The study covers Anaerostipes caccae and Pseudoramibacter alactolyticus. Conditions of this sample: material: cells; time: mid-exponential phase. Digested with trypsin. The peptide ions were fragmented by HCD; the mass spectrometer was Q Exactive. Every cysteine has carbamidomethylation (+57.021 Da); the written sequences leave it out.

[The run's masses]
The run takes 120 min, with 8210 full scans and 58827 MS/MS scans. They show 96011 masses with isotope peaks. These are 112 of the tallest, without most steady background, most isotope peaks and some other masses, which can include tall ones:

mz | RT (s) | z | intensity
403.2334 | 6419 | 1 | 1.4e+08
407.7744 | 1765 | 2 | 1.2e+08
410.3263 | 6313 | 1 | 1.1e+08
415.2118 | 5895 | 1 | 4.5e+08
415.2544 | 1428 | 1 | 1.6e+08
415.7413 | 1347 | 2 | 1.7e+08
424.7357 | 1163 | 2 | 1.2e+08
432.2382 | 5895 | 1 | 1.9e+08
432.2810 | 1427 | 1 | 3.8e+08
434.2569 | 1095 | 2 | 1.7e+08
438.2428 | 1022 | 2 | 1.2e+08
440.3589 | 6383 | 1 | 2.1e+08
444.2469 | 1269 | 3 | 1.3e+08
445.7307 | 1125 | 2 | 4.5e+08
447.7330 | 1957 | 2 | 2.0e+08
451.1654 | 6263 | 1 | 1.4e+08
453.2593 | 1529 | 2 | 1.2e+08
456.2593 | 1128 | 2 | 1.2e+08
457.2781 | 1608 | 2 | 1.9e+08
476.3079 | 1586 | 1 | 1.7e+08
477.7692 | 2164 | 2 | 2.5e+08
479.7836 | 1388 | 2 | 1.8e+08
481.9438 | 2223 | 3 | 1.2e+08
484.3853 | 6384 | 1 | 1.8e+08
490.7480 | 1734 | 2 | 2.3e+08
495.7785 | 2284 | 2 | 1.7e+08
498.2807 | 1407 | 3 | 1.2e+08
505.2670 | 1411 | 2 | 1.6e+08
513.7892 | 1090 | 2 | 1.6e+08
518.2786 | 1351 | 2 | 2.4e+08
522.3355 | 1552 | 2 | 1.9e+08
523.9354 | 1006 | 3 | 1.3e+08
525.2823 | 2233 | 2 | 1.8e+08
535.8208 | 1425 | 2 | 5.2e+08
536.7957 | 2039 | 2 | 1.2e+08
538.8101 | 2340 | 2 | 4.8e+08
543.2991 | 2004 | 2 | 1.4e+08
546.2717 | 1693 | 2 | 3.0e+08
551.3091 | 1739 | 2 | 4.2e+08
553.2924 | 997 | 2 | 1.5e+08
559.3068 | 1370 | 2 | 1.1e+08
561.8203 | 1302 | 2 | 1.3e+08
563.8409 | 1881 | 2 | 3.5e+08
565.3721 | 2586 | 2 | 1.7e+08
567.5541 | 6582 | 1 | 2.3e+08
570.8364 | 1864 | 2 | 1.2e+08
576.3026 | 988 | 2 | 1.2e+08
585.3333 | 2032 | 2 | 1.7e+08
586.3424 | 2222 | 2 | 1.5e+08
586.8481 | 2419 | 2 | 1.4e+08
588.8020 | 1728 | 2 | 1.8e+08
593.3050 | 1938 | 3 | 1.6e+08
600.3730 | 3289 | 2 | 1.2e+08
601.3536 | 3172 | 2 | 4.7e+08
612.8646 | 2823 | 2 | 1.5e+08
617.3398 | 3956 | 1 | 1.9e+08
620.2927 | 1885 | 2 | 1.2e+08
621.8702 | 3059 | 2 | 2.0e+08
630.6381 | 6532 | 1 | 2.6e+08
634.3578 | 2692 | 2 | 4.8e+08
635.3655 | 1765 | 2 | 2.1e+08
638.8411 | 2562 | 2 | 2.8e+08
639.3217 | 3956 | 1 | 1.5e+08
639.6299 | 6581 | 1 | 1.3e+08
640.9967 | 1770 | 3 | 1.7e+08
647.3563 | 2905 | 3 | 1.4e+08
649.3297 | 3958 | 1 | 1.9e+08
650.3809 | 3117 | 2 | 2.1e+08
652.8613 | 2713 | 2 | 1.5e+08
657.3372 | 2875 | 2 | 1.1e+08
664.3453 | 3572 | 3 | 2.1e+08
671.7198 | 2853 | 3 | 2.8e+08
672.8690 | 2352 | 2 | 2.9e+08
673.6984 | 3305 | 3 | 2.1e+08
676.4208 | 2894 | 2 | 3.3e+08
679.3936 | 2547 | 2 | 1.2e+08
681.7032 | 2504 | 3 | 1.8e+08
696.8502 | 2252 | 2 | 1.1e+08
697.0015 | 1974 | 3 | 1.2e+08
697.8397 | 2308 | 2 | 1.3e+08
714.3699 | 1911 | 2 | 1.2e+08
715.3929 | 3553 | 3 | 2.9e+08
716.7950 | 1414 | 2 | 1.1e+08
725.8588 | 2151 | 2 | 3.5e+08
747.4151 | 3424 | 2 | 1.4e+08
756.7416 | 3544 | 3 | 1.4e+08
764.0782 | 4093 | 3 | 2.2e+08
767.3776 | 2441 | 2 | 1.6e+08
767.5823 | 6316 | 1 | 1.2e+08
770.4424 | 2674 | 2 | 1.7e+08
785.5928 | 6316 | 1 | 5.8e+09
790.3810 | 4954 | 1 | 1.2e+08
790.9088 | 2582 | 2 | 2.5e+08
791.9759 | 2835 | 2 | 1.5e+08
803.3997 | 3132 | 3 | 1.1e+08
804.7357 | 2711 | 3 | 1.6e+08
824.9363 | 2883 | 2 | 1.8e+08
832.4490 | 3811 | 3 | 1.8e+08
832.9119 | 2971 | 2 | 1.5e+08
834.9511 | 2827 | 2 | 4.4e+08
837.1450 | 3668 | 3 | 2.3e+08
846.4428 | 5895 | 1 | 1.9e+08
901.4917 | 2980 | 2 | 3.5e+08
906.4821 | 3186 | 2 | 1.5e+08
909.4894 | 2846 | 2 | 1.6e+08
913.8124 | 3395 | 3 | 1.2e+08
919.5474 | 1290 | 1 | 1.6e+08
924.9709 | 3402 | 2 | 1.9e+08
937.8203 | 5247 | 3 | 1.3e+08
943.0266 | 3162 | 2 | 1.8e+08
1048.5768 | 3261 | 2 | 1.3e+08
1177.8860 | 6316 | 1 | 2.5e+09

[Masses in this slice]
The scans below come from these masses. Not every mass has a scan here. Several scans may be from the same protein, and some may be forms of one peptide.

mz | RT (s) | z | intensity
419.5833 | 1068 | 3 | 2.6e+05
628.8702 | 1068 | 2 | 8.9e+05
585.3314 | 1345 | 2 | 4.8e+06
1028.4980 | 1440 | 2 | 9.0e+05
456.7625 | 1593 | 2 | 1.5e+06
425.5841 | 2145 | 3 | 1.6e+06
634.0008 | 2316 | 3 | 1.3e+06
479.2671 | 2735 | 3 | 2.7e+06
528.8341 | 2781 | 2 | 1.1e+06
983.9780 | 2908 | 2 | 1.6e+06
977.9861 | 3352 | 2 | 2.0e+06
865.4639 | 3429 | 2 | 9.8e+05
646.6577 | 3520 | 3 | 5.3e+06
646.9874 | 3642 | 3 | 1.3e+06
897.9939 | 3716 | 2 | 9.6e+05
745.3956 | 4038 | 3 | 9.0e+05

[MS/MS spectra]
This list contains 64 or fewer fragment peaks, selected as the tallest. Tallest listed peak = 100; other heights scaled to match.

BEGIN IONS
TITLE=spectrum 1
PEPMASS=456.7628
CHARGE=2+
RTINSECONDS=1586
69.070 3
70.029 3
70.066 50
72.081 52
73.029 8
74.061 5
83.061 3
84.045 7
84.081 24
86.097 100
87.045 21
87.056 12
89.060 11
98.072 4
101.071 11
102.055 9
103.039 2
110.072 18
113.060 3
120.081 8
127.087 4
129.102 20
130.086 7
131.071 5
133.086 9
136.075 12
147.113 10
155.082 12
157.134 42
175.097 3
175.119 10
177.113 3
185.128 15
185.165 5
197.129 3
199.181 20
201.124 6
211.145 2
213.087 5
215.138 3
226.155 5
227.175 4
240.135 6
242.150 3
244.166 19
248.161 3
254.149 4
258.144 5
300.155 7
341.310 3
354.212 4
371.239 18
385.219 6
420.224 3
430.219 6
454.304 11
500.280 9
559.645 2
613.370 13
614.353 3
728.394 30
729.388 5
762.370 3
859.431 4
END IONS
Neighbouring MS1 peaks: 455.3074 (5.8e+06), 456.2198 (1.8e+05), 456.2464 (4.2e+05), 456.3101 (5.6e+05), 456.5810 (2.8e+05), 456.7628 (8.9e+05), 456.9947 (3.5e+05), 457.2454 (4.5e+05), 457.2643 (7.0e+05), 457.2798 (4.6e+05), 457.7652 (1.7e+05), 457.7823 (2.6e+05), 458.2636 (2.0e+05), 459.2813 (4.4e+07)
Top hit: ALDLEPVR
How sure: high
Runners-up: none found
Annotated peaks:
70.066	immonium P
72.081	immonium V
84.045	immonium E-H2O
86.097	immonium L/I
102.055	immonium E
157.134	a2+
175.119	y1+
185.128	b2+
197.129	int(PV)
300.155	b3+
354.212	y3-NH3+
371.239	y3+
500.280	y4+
613.370	y5+
728.394	y6+

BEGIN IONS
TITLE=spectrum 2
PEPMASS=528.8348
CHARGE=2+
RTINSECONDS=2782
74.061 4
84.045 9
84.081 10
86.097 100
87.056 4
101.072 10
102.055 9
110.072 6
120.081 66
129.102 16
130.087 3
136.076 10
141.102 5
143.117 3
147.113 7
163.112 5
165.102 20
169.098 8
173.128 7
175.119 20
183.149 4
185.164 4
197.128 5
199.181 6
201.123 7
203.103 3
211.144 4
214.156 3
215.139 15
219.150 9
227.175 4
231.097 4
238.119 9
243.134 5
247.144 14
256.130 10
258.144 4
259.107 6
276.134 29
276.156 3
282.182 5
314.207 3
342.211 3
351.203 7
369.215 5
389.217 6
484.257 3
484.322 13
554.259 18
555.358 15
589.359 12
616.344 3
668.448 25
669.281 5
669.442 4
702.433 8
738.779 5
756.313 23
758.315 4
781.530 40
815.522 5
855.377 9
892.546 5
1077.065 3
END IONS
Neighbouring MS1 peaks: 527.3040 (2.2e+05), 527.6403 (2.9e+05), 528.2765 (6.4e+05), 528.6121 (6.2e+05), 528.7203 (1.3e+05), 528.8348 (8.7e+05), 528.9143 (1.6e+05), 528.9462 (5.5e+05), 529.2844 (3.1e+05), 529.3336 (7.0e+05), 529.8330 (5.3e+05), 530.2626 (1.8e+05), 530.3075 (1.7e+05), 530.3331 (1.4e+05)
Top hit: FQLLAPIVR
How sure: high
Runners-up: none found
Annotated peaks:
84.045	immonium Q-NH3
86.097	immonium L/I
101.072	immonium Q
120.081	immonium F
141.102	int(AP-CO)
169.098	int(AP)
175.119	y1+
183.149	int(PI-CO)
199.181	int(LL-CO)
211.144	int(PI)
227.175	int(LL)
259.107	b2-NH3+
276.134	b2+
282.182	int(LAP)
389.217	b3+
484.322	y4+
555.358	y5+
668.448	y6+
781.530	y7+
Likely co-fragmented peptide: VFIPASLVSDSYER (3+), giving b2+ 247.144, y4+ 554.259, y5+ 669.281, y6+ 756.313, y7+ 855.377

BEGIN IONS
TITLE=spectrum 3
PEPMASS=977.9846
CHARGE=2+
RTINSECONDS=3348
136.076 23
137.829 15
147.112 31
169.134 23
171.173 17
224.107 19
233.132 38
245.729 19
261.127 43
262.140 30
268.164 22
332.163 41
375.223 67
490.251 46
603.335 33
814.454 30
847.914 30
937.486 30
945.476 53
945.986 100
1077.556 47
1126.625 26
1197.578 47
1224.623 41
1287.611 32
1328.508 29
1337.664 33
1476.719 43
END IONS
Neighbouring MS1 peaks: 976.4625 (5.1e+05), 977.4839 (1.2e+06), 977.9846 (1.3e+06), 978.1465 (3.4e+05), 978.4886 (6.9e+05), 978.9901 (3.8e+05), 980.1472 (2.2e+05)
Top hit: M[Oxidation]IAFNHFNFNVLDLDK at M+1
How sure: medium
Runners-up: M[Oxidation]IAFN[Deamidated]HFNFNVLDLDK, very low
Annotated peaks for the leading candidate:
147.112	y1+
233.132	a2+
261.127	b2+
262.140	y2+
268.164	b3-CH4SO+
332.163	b3+
375.223	y3+
490.251	y4+
603.335	y5+
945.476	parent-CH4SO++
1077.556	y9+
1224.623	y10+

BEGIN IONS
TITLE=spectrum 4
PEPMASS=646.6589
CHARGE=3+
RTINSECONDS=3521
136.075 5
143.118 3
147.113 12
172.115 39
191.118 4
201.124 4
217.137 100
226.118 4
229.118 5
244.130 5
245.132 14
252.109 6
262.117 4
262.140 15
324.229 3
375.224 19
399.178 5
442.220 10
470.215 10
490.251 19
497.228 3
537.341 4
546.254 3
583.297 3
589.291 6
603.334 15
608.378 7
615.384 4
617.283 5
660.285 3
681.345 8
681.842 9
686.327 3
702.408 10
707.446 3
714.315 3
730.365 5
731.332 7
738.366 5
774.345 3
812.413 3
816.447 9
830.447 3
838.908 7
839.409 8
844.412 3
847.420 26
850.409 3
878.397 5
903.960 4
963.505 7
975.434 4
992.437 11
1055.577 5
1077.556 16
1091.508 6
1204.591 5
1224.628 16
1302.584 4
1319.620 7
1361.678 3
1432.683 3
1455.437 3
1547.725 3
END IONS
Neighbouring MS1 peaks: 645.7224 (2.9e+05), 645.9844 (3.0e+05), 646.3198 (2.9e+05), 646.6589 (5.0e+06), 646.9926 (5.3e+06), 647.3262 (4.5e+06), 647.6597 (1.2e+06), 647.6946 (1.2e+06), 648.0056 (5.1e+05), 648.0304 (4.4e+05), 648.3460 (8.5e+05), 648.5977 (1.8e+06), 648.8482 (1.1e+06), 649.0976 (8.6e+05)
Top hit: MIAFNHFNFNVLDLDK
How sure: high
Runners-up: none found
Annotated peaks:
147.113	y1+
201.124	int(LD-CO)
217.137	a2+
229.118	int(LD)
244.130	y2-H2O+
245.132	b2+
252.109	int(NH)
262.117	int(FN)
262.140	y2+
375.224	y3+
399.178	int(FNH)
470.215	int(AFNH)
490.251	y4+
603.334	y5+
681.345	y11++
681.842	y11++ iso1
702.408	y6+
738.366	y12++
816.447	y7+
838.908	b14++
839.409	b14++ iso1
847.420	y14++
903.960	y15++
963.505	y8+
1077.556	y9+
1224.628	y10+
1361.678	y11+

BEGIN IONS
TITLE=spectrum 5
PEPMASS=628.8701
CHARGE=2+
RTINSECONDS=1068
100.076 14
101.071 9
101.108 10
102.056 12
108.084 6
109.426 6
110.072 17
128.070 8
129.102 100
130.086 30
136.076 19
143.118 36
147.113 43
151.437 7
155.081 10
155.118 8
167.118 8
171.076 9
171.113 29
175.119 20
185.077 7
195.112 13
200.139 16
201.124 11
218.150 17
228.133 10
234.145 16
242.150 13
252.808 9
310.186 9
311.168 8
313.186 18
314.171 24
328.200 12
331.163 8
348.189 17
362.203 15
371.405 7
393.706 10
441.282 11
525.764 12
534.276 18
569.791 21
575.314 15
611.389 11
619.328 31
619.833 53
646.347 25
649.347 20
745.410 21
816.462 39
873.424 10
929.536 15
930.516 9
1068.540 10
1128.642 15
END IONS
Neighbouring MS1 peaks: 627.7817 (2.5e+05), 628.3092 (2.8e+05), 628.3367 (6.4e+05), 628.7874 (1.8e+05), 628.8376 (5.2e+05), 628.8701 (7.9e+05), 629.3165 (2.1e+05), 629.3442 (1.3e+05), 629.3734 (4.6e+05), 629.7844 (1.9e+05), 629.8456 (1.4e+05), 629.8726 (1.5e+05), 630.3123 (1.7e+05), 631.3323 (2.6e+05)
Top hit: KAQIAVAGGINSK
How sure: high
Runners-up: none found
Annotated peaks:
101.071	immonium Q
101.108	a1+
129.102	y1-H2O+
130.086	y1-NH3+
147.113	y1+
200.139	b2+
228.133	int(VAG)
234.145	y2+
242.150	int(AVA)
310.186	b3-H2O+
311.168	b3-NH3+
313.186	int(AQI)
328.200	b3+
331.163	y3-NH3+
348.189	y3+
441.282	b4+
575.314	y6+
611.389	b6+
646.347	y7+
745.410	y8+
816.462	y9+
929.536	y10+
1128.642	y12+

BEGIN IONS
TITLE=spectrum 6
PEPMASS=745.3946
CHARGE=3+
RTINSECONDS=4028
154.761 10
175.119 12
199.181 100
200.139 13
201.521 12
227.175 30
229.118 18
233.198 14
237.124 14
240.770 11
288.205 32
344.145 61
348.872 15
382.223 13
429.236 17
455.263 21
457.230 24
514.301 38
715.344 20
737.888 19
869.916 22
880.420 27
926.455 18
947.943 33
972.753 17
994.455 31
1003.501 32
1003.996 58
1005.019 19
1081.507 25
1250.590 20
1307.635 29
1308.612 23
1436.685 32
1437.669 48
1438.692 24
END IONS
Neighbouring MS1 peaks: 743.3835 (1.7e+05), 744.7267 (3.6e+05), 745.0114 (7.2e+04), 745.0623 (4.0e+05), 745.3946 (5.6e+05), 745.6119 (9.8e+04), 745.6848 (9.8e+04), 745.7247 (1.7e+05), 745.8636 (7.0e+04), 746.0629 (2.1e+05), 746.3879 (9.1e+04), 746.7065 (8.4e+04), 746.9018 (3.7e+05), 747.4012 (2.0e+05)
Top hit: unassigned

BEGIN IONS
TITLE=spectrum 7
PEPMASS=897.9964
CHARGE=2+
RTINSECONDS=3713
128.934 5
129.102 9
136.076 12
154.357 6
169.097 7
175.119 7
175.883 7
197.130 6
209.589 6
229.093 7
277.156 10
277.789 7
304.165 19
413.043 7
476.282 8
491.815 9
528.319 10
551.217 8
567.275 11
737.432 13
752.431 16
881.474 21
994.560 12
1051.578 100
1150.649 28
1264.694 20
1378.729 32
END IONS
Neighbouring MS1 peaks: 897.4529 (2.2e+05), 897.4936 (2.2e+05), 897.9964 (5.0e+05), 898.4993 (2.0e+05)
Top hit: VGFLNNVGLEYLTLSR
How sure: high
Runners-up: none found
Annotated peaks:
129.102	a2+
136.076	immonium Y
175.119	y1+
229.093	int(NN)
277.156	int(YL)
304.165	b3+
476.282	y4+
752.431	y6+
881.474	y7+
994.560	y8+
1051.578	y9+
1150.649	y10+
1264.694	y11+
1378.729	y12+

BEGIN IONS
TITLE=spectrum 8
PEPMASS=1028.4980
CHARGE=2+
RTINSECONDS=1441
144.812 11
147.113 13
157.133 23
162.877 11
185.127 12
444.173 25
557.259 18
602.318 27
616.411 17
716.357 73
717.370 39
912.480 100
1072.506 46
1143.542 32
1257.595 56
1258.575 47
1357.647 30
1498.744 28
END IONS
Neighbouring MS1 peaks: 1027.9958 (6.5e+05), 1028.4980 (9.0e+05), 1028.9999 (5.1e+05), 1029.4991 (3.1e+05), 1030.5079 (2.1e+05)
Top hit: AIAN[Deamidated]GEAAVNACPVGGPSAAEK at M+1
How sure: fairly high
Runners-up: none found
Annotated peaks:
147.113	y1+
157.133	a2+
185.127	b2+
557.259	b6+
602.318	y6+
716.357	y8+
912.480	y10+
1072.506	y11+
1143.542	y12+
1257.595	y13+
1498.744	y16+

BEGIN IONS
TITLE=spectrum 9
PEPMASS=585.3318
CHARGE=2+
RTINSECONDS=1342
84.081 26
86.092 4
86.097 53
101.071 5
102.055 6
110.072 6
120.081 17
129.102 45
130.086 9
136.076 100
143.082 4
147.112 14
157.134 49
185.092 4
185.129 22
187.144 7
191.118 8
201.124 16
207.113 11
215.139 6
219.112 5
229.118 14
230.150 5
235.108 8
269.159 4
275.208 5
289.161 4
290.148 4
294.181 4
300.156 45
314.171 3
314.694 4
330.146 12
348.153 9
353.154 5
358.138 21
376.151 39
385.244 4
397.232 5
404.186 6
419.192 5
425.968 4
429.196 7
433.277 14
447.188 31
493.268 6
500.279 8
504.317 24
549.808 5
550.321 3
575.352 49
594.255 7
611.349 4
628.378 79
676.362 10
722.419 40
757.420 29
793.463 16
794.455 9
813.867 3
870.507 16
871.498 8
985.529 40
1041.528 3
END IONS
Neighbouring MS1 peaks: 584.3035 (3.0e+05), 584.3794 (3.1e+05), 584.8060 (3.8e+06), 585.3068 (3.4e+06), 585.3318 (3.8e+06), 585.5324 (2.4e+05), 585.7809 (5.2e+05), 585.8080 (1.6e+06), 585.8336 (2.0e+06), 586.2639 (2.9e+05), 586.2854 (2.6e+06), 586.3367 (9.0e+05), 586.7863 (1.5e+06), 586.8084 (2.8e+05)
Against scan 1, the neutral mass is about 257.14 Da heavier. Shared peaks include scan 1's b2+ and b3+. Shifted by that mass: that scan's y3+ to 628.378 (y5+ here), y4+ to 757.420 (y6+ here), y5+ to 870.507 (y7+ here), y6+ to 985.529 (y8+ here).
Top hit: ALDLEPVREK
How sure: high
Runners-up: none found
Annotated peaks:
84.081	immonium K-NH3
86.097	immonium L/I
102.055	immonium E
129.102	y1-H2O+
130.086	y1-NH3+
147.112	y1+
157.134	a2+
185.129	b2+
300.156	b3+
314.694	y5++
493.268	y8++
549.808	y9++
611.349	y5-NH3+
628.378	y5+
757.420	y6+
870.507	y7+
985.529	y8+

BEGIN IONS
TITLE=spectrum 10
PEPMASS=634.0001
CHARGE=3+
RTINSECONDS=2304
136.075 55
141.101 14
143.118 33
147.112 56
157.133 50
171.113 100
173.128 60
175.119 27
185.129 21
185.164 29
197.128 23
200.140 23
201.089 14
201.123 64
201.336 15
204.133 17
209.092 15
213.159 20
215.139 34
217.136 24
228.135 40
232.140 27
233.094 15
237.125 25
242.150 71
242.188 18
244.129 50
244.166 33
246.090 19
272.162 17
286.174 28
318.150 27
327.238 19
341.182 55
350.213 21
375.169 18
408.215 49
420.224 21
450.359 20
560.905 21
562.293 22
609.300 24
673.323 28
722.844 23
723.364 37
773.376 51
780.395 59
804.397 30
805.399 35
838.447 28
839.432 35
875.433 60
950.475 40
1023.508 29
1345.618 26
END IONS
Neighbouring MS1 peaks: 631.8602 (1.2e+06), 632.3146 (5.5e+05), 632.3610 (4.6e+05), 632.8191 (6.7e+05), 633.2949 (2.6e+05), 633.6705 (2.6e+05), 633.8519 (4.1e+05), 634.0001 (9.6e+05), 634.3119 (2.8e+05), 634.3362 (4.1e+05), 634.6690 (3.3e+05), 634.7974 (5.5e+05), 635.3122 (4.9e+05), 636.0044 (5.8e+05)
Top hit: LGAITVENNIAHIDYEK
How sure: high
Runners-up: none found
Annotated peaks:
136.075	immonium Y
143.118	a2+
147.112	y1+
171.113	b2+
242.150	b3+
286.174	int(AIT)
673.323	y11++
722.844	y12++
773.376	y13++
804.397	y6+
875.433	y7+
1345.618	y11+

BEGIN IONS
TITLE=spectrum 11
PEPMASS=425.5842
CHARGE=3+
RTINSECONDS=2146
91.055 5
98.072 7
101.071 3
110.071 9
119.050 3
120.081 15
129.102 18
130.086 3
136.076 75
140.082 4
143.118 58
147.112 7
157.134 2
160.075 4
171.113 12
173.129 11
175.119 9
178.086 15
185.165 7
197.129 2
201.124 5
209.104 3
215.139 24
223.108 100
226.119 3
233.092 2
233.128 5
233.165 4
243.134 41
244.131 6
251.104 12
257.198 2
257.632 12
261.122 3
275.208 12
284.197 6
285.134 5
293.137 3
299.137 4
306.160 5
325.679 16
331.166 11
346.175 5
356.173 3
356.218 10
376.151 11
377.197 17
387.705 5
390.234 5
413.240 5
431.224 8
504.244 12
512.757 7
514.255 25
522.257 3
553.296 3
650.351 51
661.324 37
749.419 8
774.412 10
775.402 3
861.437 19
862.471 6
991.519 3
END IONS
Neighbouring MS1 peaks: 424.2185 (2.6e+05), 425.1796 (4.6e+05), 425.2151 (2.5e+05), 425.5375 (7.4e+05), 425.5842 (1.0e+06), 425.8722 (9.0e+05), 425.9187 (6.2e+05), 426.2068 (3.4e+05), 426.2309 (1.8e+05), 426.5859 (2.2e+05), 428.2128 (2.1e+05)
Top hit: GLIELVPYDKK
How sure: high
Runners-up: none found
Annotated peaks:
129.102	y1-H2O+
130.086	y1-NH3+
136.076	immonium Y
143.118	a2+
147.112	y1+
171.113	b2+
257.198	y2-H2O+
275.208	y2+
284.197	b3+
325.679	y5++
356.218	int(LIE)
376.151	int(PYD)
390.234	y3+
413.240	b4+
504.244	int(PYDK)
553.296	y4+
650.351	y5+
749.419	y6+
Likely co-fragmented peptide: SYYSIFHAMR (3+), giving y1+ 175.119, b2+ 251.104, y2+ 306.160, y3+ 377.197, y4+ 514.255, y5+ 661.324, y6+ 774.412, y7+ 861.437

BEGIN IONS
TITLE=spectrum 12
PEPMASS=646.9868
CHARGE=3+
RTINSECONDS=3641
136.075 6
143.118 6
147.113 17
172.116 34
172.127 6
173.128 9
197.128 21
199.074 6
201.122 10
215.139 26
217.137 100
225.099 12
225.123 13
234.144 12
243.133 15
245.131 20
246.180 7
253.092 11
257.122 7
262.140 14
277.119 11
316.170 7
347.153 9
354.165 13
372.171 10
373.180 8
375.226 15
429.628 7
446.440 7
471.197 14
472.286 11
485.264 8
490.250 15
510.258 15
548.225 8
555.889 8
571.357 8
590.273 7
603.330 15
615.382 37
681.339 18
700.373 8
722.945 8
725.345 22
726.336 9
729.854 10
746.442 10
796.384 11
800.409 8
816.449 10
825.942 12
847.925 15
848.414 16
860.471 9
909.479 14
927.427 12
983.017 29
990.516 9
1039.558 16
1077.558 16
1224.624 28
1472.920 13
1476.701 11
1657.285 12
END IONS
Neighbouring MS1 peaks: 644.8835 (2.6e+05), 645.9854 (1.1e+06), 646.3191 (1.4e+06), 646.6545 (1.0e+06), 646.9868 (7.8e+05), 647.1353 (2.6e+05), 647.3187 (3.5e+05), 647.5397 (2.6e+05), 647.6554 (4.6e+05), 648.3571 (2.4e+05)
Against scan 4, this peptide measures about 0.98 Da heavier. The peaks in common include scan 4's y2+, y3+, y4+, y5+, y7+, y9+, y10+ and y11++. Moved by the same mass, divided by the ion's charge: scan 4's y14++ to 847.925.
Top hit: MIAFN[Deamidated]HFNFNVLDLDK
How sure: high
Runners-up: none found
Annotated peaks:
147.113	y1+
217.137	a2+
245.131	b2+
262.140	y2+
316.170	b3+
375.226	y3+
471.197	int(AFN[Deamidated]H)
490.250	y4+
603.330	y5+
681.339	y11++
725.345	b12++
729.854	y12-H2O++
816.449	y7+
847.925	y14++
1077.558	y9+
1224.624	y10+
1476.701	y12+

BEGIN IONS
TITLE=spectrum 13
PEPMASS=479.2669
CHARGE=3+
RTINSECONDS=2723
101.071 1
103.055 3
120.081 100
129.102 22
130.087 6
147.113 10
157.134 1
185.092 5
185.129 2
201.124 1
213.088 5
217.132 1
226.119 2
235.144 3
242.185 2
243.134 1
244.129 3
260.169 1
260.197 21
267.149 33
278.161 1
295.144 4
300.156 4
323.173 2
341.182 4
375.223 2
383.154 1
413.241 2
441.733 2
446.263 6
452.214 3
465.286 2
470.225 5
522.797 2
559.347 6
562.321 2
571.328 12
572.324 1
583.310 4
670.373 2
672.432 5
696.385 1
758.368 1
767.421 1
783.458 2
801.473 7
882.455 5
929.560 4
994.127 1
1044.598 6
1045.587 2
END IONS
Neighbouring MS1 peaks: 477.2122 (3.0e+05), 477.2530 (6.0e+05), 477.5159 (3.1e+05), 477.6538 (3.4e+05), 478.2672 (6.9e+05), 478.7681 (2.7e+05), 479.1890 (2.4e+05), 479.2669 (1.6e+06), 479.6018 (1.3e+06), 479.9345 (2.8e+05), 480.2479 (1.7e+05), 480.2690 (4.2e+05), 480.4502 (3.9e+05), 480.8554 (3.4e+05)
Top hit: FFPDKEILADLK
How sure: high
Runners-up: none found
Annotated peaks:
120.081	immonium F
129.102	y1-H2O+
130.087	y1-NH3+
147.113	y1+
157.134	int(LA-CO)
185.092	int(PD-CO)
185.129	int(LA)
213.088	int(PD)
242.185	y2-H2O+
243.134	int(EI)
244.129	int(DK)
260.197	y2+
267.149	a2+
295.144	b2+
300.156	int(LAD)
341.182	int(PDK)
375.223	y3+
413.241	int(ILAD)
446.263	y4+
465.286	y8++
470.225	int(PDKE)
522.797	y9++
559.347	y5+
562.321	y10-H2O++
571.328	y10++
583.310	int(PDKEI)
672.432	y6+
783.458	y7-H2O+
801.473	y7+
929.560	y8+
1044.598	y9+

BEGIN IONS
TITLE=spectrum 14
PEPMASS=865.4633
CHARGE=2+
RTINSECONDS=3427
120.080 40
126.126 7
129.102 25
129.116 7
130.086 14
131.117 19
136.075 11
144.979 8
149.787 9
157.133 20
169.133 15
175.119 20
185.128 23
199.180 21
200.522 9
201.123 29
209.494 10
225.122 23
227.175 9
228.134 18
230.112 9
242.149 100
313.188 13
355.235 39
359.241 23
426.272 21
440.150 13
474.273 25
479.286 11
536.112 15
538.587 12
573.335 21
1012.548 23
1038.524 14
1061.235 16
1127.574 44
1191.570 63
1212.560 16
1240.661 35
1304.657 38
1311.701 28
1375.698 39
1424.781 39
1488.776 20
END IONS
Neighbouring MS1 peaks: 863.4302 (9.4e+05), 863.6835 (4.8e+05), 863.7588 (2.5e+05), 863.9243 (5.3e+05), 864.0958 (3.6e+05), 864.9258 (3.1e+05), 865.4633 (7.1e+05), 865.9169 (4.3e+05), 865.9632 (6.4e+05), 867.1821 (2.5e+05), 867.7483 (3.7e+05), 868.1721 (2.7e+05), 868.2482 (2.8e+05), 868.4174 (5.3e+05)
Top hit: LQLALDEM[Oxidation]NLVDALR
How sure: high
Runners-up: none found
Annotated peaks:
157.133	int(LA-CO)
175.119	y1+
185.128	int(LA)
225.122	b2-NH3+
228.134	int(NL)
242.149	b2+
313.188	int(QLA)
355.235	b3+
359.241	y3+
426.272	b4+
474.273	y4+
573.335	y5+
1012.548	y9-CH4SO+
1127.574	y10-CH4SO+
1191.570	y10+
1240.661	y11-CH4SO+
1304.657	y11+
1311.701	y12-CH4SO+
1375.698	y12+
1424.781	y13-CH4SO+
1488.776	y13+

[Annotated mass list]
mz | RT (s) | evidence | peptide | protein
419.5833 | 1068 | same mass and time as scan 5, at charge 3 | KAQIAVAGGINSK | a variant or close relative of hxlA
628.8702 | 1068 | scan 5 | KAQIAVAGGINSK | a variant or close relative of hxlA
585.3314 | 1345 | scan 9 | ALDLEPVREK | Lactoylglutathione lyase (B0MC67)
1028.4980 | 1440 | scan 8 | AIAN[Deamidated]GEAAVNACPVGGPSAAEK at M+1 | rnfB
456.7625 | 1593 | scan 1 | ALDLEPVR | Lactoylglutathione lyase (B0MC67)
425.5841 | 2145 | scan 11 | GLIELVPYDKK | rnfB
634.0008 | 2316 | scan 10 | LGAITVENNIAHIDYEK | rnfB
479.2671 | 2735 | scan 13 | FFPDKEILADLK | hxlA
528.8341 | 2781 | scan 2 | FQLLAPIVR | uvrA
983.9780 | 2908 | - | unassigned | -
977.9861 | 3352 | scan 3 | M[Oxidation]IAFNHFNFNVLDLDK at M+1 (uncertain) | Lactoylglutathione lyase (B0MC67)
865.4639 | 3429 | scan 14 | LQLALDEM[Oxidation]NLVDALR | hxlA
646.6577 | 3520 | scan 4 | MIAFNHFNFNVLDLDK | Lactoylglutathione lyase (B0MC67)
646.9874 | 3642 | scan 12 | MIAFN[Deamidated]HFNFNVLDLDK | Lactoylglutathione lyase (B0MC67)
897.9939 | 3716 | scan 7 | VGFLNNVGLEYLTLSR | uvrA
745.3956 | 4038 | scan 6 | unassigned | -

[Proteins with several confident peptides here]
- Scans 1, 3, 4, 9 and 12: 3 peptides of Lactoylglutathione lyase (ANACAC_01158, B0MC67, Anaerostipes caccae). These scans cover residues 1-16 and 24-33 of its 122 residues.
- Scans 2 and 7: 2 peptides of UvrABC system protein A (uvrA, B0MH31, Anaerostipes caccae). These scans cover residues 150-158 and 469-484 of its 941 residues.
- Scans 5, 13 and 14: 3 peptides of 3-hexulose-6-phosphate synthase (hxlA, B0MDG3, Anaerostipes caccae) or of its close relatives.
- Scans 8, 10 and 11: 3 peptides of Ion-translocating oxidoreductase complex subunit B (rnfB, B0MDM6, Anaerostipes caccae). These scans cover residues 65-86, 186-196 and 230-246 of its 264 residues.